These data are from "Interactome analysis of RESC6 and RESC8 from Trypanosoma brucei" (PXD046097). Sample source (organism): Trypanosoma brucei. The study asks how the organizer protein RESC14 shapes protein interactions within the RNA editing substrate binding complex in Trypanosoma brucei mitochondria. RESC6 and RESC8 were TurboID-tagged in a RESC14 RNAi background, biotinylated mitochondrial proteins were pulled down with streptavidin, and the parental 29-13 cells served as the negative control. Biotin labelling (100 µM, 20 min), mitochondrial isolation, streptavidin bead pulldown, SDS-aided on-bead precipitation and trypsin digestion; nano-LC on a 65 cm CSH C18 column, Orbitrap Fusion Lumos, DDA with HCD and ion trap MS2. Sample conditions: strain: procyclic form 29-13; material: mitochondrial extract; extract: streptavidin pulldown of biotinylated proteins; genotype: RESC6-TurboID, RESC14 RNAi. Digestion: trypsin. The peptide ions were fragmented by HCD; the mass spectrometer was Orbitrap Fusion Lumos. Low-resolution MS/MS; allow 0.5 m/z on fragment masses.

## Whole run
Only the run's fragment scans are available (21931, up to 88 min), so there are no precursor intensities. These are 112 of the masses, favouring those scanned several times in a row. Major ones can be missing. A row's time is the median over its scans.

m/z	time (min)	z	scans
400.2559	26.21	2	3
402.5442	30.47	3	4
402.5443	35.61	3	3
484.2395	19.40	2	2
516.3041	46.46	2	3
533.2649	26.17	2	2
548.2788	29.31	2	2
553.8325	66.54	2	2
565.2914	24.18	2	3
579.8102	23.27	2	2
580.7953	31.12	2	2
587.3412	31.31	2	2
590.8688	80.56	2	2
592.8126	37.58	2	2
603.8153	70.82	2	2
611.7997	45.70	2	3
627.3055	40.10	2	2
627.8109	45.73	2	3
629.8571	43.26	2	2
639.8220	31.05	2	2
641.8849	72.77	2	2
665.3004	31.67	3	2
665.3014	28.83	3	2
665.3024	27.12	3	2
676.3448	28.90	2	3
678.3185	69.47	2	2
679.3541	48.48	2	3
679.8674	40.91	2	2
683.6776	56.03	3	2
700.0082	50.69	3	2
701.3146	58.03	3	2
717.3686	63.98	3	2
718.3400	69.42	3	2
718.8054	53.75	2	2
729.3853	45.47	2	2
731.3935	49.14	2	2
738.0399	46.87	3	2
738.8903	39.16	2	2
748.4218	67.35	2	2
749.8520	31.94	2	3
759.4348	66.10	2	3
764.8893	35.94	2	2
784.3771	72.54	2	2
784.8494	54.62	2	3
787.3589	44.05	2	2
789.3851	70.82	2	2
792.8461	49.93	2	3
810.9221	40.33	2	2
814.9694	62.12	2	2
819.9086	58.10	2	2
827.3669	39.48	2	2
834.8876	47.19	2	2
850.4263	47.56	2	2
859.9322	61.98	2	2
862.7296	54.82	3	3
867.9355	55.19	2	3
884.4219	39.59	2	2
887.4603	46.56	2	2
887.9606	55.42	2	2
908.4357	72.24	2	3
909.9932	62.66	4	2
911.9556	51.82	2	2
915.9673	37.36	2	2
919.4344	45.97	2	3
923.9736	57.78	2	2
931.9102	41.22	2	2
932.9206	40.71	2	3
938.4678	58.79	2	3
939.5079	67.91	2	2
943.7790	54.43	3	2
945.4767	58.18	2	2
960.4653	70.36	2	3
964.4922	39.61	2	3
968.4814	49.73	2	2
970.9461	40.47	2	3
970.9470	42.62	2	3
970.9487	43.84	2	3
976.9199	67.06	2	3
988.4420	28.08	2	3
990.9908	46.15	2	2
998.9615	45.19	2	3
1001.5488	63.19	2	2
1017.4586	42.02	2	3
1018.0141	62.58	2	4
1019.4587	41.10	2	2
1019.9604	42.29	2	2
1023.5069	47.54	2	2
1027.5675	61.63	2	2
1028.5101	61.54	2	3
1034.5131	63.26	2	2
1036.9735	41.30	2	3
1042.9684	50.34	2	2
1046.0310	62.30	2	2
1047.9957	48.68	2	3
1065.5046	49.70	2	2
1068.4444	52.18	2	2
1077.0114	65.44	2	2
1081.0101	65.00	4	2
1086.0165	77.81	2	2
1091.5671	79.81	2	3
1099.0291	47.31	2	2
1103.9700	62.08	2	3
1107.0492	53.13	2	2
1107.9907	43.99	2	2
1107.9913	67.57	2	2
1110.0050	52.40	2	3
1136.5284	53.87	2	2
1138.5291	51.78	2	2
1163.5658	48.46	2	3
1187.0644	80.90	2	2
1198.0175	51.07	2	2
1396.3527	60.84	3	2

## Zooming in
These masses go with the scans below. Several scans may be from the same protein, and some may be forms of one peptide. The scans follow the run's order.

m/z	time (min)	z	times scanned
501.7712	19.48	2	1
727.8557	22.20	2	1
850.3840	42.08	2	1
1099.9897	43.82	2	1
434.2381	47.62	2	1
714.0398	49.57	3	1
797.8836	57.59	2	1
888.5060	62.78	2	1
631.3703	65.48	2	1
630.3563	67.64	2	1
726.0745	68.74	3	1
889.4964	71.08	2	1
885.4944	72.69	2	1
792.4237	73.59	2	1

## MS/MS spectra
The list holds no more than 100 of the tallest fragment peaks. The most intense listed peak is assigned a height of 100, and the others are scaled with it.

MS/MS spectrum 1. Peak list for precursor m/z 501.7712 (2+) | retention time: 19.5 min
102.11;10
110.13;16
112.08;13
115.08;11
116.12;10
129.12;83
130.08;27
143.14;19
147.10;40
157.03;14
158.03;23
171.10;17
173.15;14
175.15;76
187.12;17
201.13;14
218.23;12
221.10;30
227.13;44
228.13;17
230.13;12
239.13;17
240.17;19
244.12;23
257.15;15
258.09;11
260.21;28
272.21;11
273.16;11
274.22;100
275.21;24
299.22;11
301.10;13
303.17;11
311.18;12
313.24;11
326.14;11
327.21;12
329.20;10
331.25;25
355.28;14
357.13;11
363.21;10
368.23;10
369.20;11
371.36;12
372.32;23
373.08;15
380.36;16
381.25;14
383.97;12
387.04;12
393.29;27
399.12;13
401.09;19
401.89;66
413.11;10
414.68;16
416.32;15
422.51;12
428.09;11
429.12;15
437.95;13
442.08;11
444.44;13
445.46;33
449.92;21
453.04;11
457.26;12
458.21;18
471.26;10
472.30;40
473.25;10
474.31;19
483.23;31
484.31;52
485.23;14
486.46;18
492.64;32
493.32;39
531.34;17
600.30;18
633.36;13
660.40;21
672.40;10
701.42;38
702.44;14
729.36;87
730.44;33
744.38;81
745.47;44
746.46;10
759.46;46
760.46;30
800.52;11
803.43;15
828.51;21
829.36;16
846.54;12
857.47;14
Call: SRVEQEVR
Certainty: high
Source protein: Methyltransferase domain-containing protein (Tb10.70.5080, Q38BY6)
Fragment annotation:
- 175.15: y1
- 274.22: y2
- 531.34: y4
- 660.40: y5
- 759.46: y6
- 244.12: b2
- 472.30: b4
- 600.30: b5
- 729.36: b6
- 828.51: b7
- 227.13: b2-NH3
- 326.14: b3-NH3
- 257.15: y2-NH3 or y4-H2O²⁺
- 492.64: p-H2O²⁺
- 473.25: b4 isotope
- 730.44: b6 isotope

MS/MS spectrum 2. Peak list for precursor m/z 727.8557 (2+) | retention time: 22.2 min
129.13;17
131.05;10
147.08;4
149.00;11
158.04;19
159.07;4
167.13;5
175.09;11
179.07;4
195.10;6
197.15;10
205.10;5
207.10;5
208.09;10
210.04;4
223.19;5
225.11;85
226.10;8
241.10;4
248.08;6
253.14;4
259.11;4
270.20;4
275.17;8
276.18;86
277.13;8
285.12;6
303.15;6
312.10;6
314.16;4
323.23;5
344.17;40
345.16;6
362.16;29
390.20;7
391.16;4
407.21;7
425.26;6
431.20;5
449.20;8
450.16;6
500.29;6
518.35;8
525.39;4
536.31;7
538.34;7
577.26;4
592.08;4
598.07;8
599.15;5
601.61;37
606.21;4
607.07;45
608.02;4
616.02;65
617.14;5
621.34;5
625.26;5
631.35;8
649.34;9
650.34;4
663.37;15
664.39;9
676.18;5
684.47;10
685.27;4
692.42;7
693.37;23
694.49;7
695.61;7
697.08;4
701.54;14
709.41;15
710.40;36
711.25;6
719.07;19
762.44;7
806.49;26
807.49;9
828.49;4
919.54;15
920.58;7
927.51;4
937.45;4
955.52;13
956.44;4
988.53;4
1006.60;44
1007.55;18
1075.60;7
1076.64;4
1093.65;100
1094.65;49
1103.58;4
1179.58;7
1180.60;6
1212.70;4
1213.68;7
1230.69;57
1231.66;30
Call: SHHSSIISNTDTR
Certainty: high
Source protein: RNA-editing substrate-binding complex 6 protein domain-containing protein (Tb11.01.8430, Q381B6)
Fragment annotation:
- 175.09: y1
- 276.18: y2
- 693.37: y6
- 806.49: y7
- 919.54: y8
- 1006.60: y9
- 1093.65: y10
- 1230.69: y11
- 616.02: y11²⁺
- 684.47: y12²⁺
- 225.11: b2
- 362.16: b3
- 449.20: b4
- 536.31: b5
- 649.34: b6
- 762.44: b7
- 1179.58: b11
- 988.53: y9-H2O
- 1075.60: y10-H2O
- 1212.70: y11-H2O
- 1213.68: y11-NH3
- 607.07: y11-H2O²⁺
- 207.10: b2-H2O
- 208.09: b2-NH3
- 344.17: b3-H2O
- 431.20: b4-H2O
- 518.35: b5-H2O
- 631.35: b6-H2O
- 197.15: a2
- 621.34: a6
- 719.07: p-H2O²⁺
- 650.34: b6 isotope
- 694.49: y6 isotope
- 807.49: y7 isotope
- 920.58: y8 isotope
- 1007.55: y9 isotope
- 1094.65: y10 isotope
- 1180.60: b11 isotope
- 1231.66: y11 isotope

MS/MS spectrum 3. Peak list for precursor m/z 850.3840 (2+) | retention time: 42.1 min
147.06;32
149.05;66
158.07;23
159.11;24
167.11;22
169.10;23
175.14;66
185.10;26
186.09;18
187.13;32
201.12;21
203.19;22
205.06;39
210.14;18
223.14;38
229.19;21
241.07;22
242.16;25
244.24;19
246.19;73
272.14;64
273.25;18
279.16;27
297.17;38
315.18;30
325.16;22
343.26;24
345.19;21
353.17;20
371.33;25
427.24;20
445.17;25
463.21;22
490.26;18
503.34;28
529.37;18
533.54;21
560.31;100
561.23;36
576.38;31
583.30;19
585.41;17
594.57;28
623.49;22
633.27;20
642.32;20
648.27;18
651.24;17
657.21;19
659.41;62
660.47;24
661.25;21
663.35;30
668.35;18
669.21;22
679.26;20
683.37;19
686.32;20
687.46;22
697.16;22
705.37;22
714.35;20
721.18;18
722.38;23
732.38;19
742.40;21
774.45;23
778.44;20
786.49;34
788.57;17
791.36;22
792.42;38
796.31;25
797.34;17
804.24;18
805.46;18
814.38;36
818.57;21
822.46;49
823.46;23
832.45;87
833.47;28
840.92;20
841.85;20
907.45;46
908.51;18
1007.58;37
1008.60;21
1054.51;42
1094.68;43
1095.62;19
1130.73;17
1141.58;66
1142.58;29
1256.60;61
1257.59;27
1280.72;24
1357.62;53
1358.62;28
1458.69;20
Call: AGLTTDSFDESC[+57.0215]AVAR
Certainty: high
Source protein: Uncharacterized protein (Tb10.70.7900, Q38CJ5)
Fragment annotation:
- 175.14: y1
- 246.19: y2
- 345.19: y3
- 576.38: y5
- 663.35: y6
- 792.42: y7
- 907.45: y8
- 1054.51: y9
- 1141.58: y10
- 1256.60: y11
- 1357.62: y12
- 1458.69: y13
- 786.49: y14²⁺
- 242.16: b3
- 343.26: b4
- 229.19: y2-NH3
- 774.45: y7-H2O
- 325.16: b4-H2O
- 1142.58: y10 isotope
- 1257.59: y11 isotope
- 1358.62: y12 isotope

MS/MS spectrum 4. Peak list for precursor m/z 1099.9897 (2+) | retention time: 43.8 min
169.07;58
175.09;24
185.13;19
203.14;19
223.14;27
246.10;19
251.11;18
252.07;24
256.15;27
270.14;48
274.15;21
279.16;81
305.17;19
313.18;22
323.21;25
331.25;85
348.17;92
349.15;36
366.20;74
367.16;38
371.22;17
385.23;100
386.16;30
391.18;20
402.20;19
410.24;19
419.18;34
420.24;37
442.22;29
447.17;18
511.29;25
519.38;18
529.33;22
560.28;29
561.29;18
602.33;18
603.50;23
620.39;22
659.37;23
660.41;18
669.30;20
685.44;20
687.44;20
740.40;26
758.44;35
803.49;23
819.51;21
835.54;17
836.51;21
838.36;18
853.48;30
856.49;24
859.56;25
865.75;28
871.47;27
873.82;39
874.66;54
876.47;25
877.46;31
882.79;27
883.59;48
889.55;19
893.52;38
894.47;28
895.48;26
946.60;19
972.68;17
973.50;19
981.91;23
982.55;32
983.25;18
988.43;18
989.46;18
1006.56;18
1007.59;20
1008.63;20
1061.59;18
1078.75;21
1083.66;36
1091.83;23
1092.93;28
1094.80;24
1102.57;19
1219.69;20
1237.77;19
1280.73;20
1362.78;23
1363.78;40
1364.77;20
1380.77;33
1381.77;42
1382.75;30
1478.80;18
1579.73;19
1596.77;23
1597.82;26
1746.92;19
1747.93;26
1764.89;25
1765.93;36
Call: no confident match

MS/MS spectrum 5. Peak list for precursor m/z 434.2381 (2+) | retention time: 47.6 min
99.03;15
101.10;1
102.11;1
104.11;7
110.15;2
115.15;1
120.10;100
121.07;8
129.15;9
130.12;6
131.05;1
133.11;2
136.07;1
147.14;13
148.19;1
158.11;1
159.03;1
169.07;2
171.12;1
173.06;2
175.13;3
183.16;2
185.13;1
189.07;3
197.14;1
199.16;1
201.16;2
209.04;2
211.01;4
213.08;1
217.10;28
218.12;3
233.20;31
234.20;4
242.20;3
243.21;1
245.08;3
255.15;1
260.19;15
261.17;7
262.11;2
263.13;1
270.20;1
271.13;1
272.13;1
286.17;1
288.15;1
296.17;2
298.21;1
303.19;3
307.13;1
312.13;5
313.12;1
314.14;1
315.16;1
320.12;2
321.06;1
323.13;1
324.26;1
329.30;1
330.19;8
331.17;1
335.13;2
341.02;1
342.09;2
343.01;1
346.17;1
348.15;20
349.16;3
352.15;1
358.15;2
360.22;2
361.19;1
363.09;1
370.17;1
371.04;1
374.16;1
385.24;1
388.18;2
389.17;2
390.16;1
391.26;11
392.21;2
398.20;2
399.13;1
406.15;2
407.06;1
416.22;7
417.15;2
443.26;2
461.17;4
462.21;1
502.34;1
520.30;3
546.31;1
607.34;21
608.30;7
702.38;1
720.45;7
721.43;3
Call: M[+15.9949]LSLM[+15.9949]LK
Certainty: high
Source protein: Neurobeachin/beige protein, putative (Tb10.70.0690, Q38AZ1)
Fragment annotation:
- 147.14: y1
- 260.19: y2
- 520.30: y4
- 607.34: y5
- 720.45: y6
- 348.15: b3
- 461.17: b4
- 608.30: b5
- 129.15: y1-H2O
- 242.20: y2-H2O
- 330.19: b3-H2O
- 443.26: b4-H2O
- 120.10: a1
- 233.20: a2
- 462.21: b4 isotope

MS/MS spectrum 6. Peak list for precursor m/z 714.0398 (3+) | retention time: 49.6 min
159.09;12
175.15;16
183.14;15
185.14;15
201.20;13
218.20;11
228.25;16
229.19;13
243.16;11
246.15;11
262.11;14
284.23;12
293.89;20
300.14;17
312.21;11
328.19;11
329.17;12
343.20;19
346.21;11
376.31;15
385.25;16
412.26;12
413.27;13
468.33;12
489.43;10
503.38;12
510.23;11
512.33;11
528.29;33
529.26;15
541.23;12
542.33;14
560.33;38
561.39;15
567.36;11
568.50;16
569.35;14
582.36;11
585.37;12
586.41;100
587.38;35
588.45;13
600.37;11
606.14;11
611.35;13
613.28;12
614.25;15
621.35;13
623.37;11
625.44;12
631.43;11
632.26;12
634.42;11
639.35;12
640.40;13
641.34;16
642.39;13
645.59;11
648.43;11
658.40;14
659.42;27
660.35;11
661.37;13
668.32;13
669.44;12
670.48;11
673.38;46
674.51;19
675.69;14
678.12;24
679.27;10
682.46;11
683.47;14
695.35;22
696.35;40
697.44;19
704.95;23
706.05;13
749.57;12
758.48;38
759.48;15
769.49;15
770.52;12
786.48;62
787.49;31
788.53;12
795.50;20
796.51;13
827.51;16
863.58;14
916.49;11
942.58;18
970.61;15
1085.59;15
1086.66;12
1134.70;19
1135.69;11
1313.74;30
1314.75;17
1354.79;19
Call: RLDSSNIPSDLDLQPISNR
Certainty: high
Source protein: Flavoprotein monooxygenase, putative (Tb09.160.4910, Q38ER6)
Fragment annotation:
- 175.15: y1
- 376.31: y3
- 489.43: y4
- 586.41: y5
- 293.89: y5²⁺
- 827.51: y7
- 942.58: y8
- 528.29: y9²⁺
- 1354.79: y12
- 678.12: y12²⁺
- 385.25: b3
- 673.38: b6
- 786.48: b7
- 970.61: b9
- 1085.59: b10
- 1313.74: b12
- 542.33: b5-NH3
- 758.48: a7
- 587.38: y5 isotope
- 674.51: b6 isotope
- 787.49: b7 isotope
- 1086.66: b10 isotope
- 1314.75: b12 isotope

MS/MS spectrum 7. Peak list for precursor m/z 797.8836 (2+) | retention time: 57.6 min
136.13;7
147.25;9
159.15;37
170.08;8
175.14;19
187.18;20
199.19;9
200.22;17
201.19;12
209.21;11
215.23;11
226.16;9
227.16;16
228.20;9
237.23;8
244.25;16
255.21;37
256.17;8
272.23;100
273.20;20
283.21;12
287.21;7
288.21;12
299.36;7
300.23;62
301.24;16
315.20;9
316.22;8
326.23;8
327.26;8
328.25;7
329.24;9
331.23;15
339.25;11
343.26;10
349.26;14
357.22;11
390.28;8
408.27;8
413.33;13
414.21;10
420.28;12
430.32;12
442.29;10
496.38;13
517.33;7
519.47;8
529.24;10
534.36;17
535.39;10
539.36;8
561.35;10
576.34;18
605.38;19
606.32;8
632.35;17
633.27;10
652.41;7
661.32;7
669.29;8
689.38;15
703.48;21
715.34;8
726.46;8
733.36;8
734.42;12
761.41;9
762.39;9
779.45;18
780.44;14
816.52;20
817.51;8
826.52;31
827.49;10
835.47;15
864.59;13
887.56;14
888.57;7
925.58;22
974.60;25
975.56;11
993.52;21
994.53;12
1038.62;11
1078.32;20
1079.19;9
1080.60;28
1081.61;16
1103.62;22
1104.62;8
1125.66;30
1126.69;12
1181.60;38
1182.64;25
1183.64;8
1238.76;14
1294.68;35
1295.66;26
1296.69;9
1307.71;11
Call: SAEGFESALAAMSPAR
Certainty: fairly high
Source protein: RNA-editing substrate-binding complex 6 protein domain-containing protein (Tb11.01.8430, Q381B6)
Fragment annotation:
- 175.14: y1
- 343.26: y3
- 430.32: y4
- 561.35: y5
- 632.35: y6
- 703.48: y7
- 816.52: y8
- 887.56: y9
- 974.60: y10
- 1103.62: y11
- 1307.71: y13
- 159.15: b2
- 288.21: b3
- 779.45: b8
- 326.23: y3-NH3
- 413.33: y4-NH3
- 761.41: b8-H2O
- 817.51: y8 isotope
- 888.57: y9 isotope
- 975.56: y10 isotope
- 1104.62: y11 isotope

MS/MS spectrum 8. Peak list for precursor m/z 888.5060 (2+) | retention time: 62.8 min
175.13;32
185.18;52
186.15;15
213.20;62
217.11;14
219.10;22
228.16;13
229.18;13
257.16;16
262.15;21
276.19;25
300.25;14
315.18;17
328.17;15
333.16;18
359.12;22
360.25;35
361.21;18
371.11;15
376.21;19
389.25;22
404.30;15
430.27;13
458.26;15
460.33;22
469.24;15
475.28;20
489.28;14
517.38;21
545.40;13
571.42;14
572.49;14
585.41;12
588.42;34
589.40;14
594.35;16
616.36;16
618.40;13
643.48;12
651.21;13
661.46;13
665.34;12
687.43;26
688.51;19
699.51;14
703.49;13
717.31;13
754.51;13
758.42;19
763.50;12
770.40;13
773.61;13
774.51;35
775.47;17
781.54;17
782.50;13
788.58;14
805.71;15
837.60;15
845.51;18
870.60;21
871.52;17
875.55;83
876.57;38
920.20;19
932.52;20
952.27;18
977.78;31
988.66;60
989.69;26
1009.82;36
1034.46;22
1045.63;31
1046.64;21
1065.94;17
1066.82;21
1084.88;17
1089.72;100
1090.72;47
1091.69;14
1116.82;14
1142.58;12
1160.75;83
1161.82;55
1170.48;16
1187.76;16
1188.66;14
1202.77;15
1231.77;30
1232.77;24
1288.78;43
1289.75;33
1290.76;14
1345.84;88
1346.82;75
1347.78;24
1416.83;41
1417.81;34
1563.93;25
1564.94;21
Call: LVFAGGAATLTSVQALTR
Certainty: high
Source protein: Acyl-CoA oxidase C-terminal domain-containing protein (30M24.70, Q586U0)
Fragment annotation:
- 175.13: y1
- 276.19: y2
- 389.25: y3
- 460.33: y4
- 588.42: y5
- 774.51: y7
- 875.55: y8
- 988.66: y9
- 1089.72: y10
- 1160.75: y11
- 1231.77: y12
- 1288.78: y13
- 1345.84: y14
- 1416.83: y15
- 1563.93: y16
- 213.20: b2
- 360.25: b3
- 545.40: b6
- 616.36: b7
- 788.58: b9
- 571.42: y5-NH3
- 770.40: b9-H2O
- 185.18: a2
- 517.38: a6
- 687.43: y6 or b8
- 589.40: y5 isotope
- 775.47: y7 isotope
- 876.57: y8 isotope
- 989.69: y9 isotope
- 1090.72: y10 isotope
- 1161.82: y11 isotope
- 1232.77: y12 isotope
- 1289.75: y13 isotope
- 1346.82: y14 isotope
- 1417.81: y15 isotope
- 1564.94: y16 isotope

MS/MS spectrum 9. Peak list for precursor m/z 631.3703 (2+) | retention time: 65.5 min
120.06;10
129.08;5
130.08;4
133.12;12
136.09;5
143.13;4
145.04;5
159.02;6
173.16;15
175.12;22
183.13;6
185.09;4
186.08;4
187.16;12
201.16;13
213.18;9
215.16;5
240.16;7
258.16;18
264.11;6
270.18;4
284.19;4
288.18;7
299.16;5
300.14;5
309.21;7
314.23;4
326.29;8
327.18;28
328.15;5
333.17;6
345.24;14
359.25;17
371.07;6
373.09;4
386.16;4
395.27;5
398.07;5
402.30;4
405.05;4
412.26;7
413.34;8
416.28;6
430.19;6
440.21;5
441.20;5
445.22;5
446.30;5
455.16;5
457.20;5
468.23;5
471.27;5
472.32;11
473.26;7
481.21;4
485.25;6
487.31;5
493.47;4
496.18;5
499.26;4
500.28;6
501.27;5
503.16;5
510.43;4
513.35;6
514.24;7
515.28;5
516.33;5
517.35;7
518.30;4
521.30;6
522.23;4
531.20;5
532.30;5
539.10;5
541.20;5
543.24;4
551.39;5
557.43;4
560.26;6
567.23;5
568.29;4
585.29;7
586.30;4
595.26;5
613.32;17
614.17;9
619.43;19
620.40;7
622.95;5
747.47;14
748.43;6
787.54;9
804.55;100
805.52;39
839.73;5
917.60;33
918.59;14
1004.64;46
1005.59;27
Call: SGLSLGQFIAIR
Certainty: high
Source protein: fumarate reductase (NADH) (Tb05.28F8.460, Q57W38)
Fragment annotation:
- 175.12: y1
- 288.18: y2
- 359.25: y3
- 472.32: y4
- 619.43: y5
- 747.47: y6
- 804.55: y7
- 917.60: y8
- 1004.64: y9
- 145.04: b2
- 258.16: b3
- 345.24: b4
- 270.18: y2-H2O
- 787.54: y7-NH3
- 240.16: b3-H2O
- 327.18: b4-H2O
- 440.21: b5-H2O
- 120.06: imm. F
- 620.40: y5 isotope
- 748.43: y6 isotope
- 805.52: y7 isotope
- 918.59: y8 isotope
- 1005.59: y9 isotope

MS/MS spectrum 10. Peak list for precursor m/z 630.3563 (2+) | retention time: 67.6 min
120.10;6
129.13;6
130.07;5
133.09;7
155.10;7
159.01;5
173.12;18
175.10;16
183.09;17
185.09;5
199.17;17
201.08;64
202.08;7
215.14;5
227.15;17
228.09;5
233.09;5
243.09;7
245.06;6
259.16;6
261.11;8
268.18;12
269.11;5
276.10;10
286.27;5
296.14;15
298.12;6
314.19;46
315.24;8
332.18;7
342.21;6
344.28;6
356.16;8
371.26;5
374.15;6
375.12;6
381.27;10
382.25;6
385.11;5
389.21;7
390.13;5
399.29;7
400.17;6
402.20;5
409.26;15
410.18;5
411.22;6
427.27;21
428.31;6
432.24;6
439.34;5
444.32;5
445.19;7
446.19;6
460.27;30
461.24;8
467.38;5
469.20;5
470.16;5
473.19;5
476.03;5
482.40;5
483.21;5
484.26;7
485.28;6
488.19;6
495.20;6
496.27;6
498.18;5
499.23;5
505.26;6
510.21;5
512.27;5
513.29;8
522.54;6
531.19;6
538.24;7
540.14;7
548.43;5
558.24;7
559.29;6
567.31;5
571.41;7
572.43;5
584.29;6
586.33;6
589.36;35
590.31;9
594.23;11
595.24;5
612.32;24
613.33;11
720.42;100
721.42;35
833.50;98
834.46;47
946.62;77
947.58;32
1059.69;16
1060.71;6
Call: EAILLMEALTR
Certainty: high
Source protein: RNA-editing substrate-binding complex 6 protein domain-containing protein (Tb11.01.8430, Q381B6)
Fragment annotation:
- 175.10: y1
- 276.10: y2
- 389.21: y3
- 460.27: y4
- 589.36: y5
- 720.42: y6
- 833.50: y7
- 946.62: y8
- 1059.69: y9
- 201.08: b2
- 314.19: b3
- 427.27: b4
- 259.16: y2-NH3
- 371.26: y3-H2O
- 571.41: y5-H2O
- 183.09: b2-H2O
- 296.14: b3-H2O
- 409.26: b4-H2O
- 173.12: a2
- 399.29: a4
- 410.18: b4-H2O isotope
- 428.31: b4 isotope
- 461.24: y4 isotope
- 590.31: y5 isotope
- 721.42: y6 isotope
- 834.46: y7 isotope
- 947.58: y8 isotope
- 1060.71: y9 isotope

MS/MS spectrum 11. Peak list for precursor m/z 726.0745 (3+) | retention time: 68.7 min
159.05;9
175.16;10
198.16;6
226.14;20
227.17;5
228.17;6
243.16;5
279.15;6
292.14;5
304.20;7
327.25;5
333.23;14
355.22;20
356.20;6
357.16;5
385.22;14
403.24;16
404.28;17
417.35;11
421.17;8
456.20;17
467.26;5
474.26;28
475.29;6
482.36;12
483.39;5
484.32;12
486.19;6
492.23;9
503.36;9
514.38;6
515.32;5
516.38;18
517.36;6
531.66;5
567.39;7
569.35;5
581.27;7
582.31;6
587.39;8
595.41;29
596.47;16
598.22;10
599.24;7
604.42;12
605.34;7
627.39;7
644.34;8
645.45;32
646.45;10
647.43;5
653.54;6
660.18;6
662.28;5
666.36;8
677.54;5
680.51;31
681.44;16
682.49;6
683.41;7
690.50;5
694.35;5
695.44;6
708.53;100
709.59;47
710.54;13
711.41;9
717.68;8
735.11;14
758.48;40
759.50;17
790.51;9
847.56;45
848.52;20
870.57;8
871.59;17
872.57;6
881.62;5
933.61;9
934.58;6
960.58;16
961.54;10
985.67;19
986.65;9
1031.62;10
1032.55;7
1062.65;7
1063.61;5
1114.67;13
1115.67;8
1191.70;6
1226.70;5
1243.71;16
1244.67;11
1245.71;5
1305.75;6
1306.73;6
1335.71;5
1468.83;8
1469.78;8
Call: RPVEIIPQEENLLEVLER
Certainty: high
Source protein: Electron transfer protein, putative (Tb10.389.1140, Q388Y9)
Fragment annotation:
- 175.16: y1
- 304.20: y2
- 417.35: y3
- 516.38: y4
- 645.45: y5
- 758.48: y6
- 871.59: y7
- 985.67: y8
- 1114.67: y9
- 1243.71: y10
- 1468.83: y12
- 735.11: y12²⁺
- 847.56: y14²⁺
- 482.36: b4
- 595.41: b5
- 708.53: b6
- 403.24: b7²⁺
- 933.61: b8
- 1062.65: b9
- 1191.70: b10
- 1305.75: b11
- 653.54: b11²⁺
- 627.39: y5-H2O
- 1226.70: y10-NH3
- 690.50: b6-H2O
- 587.39: b10-H2O²⁺
- 226.14: a2
- 567.39: a5
- 680.51: a6
- 483.39: b4 isotope
- 517.36: y4 isotope
- 646.45: y5 isotope
- 709.59: b6 isotope
- 759.50: y6 isotope
- 872.57: y7 isotope
- 934.58: b8 isotope
- 986.65: y8 isotope
- 1063.61: b9 isotope
- 1115.67: y9 isotope
- 1244.67: y10 isotope
- 1306.73: b11 isotope
- 1469.78: y12 isotope

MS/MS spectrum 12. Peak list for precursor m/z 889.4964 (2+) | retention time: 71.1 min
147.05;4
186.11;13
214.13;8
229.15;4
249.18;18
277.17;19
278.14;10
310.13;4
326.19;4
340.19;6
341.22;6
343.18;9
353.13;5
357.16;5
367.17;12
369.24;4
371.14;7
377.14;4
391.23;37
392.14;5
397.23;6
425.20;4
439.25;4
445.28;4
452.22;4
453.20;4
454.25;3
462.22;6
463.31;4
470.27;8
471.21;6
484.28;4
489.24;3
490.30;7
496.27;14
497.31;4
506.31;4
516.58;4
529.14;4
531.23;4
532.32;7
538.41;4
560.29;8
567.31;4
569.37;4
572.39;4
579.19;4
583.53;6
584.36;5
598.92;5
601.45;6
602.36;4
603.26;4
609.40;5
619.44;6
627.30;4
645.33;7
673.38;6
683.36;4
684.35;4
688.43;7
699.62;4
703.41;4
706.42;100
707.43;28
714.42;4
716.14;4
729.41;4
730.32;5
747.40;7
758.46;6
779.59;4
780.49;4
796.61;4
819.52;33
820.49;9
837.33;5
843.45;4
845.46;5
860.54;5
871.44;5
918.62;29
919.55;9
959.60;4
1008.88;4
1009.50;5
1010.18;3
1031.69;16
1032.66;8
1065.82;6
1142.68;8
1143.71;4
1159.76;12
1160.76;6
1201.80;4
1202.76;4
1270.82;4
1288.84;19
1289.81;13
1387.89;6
Call: LYNVEQLVIPLEGYK
Certainty: high
Source protein: Uncharacterized protein (Tb08.26A17.860, Q57XB4)
Fragment annotation:
- 310.13: y2
- 367.17: y3
- 496.27: y4
- 609.40: y5
- 706.42: y6
- 819.52: y7
- 918.62: y8
- 1031.69: y9
- 1159.76: y10
- 1288.84: y11
- 1387.89: y12
- 277.17: b2
- 391.23: b3
- 490.30: b4
- 619.44: b5
- 747.40: b6
- 860.54: b7
- 959.60: b8
- 688.43: y6-H2O
- 1142.68: y10-NH3
- 1270.82: y11-H2O
- 729.41: b6-H2O
- 730.32: b6-NH3
- 843.45: b7-NH3
- 249.18: a2
- 462.22: a4
- 392.14: b3 isotope
- 497.31: y4 isotope
- 707.43: y6 isotope
- 820.49: y7 isotope
- 919.55: y8 isotope
- 1032.66: y9 isotope
- 1143.71: y10-NH3 isotope
- 1160.76: y10 isotope
- 1289.81: y11 isotope

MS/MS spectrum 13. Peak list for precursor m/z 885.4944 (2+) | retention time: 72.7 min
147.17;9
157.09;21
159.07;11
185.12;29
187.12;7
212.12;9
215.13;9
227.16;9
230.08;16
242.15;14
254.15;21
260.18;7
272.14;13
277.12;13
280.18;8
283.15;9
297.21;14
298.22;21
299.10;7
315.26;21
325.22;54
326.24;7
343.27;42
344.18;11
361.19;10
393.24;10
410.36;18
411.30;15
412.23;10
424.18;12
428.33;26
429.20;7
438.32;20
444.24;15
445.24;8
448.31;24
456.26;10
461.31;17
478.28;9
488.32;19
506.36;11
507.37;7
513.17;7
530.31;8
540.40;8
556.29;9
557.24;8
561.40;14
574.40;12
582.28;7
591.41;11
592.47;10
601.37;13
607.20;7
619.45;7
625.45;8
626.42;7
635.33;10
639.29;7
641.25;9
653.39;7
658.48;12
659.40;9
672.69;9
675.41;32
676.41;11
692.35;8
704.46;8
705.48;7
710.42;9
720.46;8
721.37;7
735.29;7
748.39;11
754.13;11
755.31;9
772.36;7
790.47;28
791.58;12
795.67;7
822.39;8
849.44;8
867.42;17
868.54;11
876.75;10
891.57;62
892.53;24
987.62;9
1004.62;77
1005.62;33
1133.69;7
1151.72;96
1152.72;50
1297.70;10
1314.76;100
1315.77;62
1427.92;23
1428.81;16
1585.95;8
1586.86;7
Call: LAGTLYFLTDNLSTLK
Certainty: high
Source protein: Acyl-CoA oxidase C-terminal domain-containing protein (30M24.70, Q586U0)
Fragment annotation:
- 147.17: y1
- 260.18: y2
- 361.19: y3
- 448.31: y4
- 561.40: y5
- 675.41: y6
- 790.47: y7
- 891.57: y8
- 1004.62: y9
- 1151.72: y10
- 1314.76: y11
- 1427.92: y12
- 1585.95: y14
- 185.12: b2
- 242.15: b3
- 343.27: b4
- 456.26: b5
- 619.45: b6
- 658.48: y6-NH3
- 987.62: y9-NH3
- 1133.69: y10-H2O
- 1297.70: y11-NH3
- 325.22: b4-H2O
- 438.32: b5-H2O
- 601.37: b6-H2O
- 748.39: b7-H2O
- 315.26: a4
- 428.33: a5
- 591.41: a6
- 876.75: p-H2O²⁺
- 676.41: y6 isotope
- 791.58: y7 isotope
- 892.53: y8 isotope
- 1005.62: y9 isotope
- 1152.72: y10 isotope
- 1315.77: y11 isotope
- 1428.81: y12 isotope
- 1586.86: y14 isotope

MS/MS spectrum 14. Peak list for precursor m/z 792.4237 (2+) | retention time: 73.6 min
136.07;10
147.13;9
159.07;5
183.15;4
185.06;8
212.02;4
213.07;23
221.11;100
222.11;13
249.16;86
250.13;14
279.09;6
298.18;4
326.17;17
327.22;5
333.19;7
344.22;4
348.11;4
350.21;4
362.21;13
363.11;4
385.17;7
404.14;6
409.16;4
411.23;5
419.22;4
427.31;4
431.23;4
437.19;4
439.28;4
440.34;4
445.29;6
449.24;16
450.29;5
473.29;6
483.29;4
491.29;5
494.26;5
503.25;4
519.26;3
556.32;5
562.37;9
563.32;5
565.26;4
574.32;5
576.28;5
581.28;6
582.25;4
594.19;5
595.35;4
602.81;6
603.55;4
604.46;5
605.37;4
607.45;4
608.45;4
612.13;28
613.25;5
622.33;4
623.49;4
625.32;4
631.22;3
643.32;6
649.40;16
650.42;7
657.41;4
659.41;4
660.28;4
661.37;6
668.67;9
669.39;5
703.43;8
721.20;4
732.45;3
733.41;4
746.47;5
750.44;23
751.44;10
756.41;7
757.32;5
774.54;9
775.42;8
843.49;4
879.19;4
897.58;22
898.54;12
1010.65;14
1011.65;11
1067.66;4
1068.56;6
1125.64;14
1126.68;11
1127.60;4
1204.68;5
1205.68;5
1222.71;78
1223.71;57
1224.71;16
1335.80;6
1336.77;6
Call: TFLPDLFTSLSSQK
Certainty: high
Source protein: RNA-editing substrate-binding complex 6 protein domain-containing protein (Tb11.01.8430, Q381B6)
Fragment annotation:
- 147.13: y1
- 449.24: y4
- 562.37: y5
- 649.40: y6
- 750.44: y7
- 897.58: y8
- 1010.65: y9
- 1125.64: y10
- 1222.71: y11
- 612.13: y11²⁺
- 1335.80: y12
- 668.67: y12²⁺
- 249.16: b2
- 574.32: b5
- 732.45: y7-H2O
- 556.32: b5-H2O
- 669.39: b6-H2O
- 221.11: a2
- 362.21: y3 or b3
- 450.29: y4 isotope
- 650.42: y6 isotope
- 751.44: y7 isotope
- 898.54: y8 isotope
- 1011.65: y9 isotope
- 1126.68: y10 isotope
- 1223.71: y11 isotope
- 1336.77: y12 isotope

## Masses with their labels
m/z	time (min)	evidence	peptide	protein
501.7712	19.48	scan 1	SRVEQEVR	Methyltransferase domain-containing protein (Q38BY6)
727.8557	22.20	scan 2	SHHSSIISNTDTR	RNA-editing substrate-binding complex 6 protein domain-containing protein (Q381B6)
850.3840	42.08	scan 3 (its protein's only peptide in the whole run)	AGLTTDSFDESC[+57.0215]AVAR	Uncharacterized protein (Q38CJ5) (rests on one peptide)
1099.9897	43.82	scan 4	no label	-
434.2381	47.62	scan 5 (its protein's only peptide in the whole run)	M[+15.9949]LSLM[+15.9949]LK	Neurobeachin/beige protein, putative (Q38AZ1) (rests on one peptide)
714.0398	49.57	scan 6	RLDSSNIPSDLDLQPISNR	Flavoprotein monooxygenase, putative (Q38ER6)
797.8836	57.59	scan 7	SAEGFESALAAMSPAR	RNA-editing substrate-binding complex 6 protein domain-containing protein (Q381B6)
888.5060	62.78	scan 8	LVFAGGAATLTSVQALTR	30M24.70
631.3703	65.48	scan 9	SGLSLGQFIAIR	Tb05.28F8.460
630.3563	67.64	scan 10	EAILLMEALTR	RNA-editing substrate-binding complex 6 protein domain-containing protein (Q381B6)
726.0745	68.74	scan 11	RPVEIIPQEENLLEVLER	Electron transfer protein, putative (Q388Y9)
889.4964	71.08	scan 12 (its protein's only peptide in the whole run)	LYNVEQLVIPLEGYK	Tb08.26A17.860 (rests on one peptide)
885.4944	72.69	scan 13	LAGTLYFLTDNLSTLK	30M24.70
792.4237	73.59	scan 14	TFLPDLFTSLSSQK	RNA-editing substrate-binding complex 6 protein domain-containing protein (Q381B6)

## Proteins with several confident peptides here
- Scans 2, 7, 10 and 14: 4 peptides of RNA-editing substrate-binding complex 6 protein domain-containing protein (Tb11.01.8430, Q381B6). These scans cover residues 220-235, 457-470, 480-490 and 809-821 of its 963 residues.
- Scans 8 and 13: 2 peptides of Acyl-CoA oxidase C-terminal domain-containing protein (30M24.70, Q586U0). These scans cover residues 314-331 and 419-434 of its 728 residues.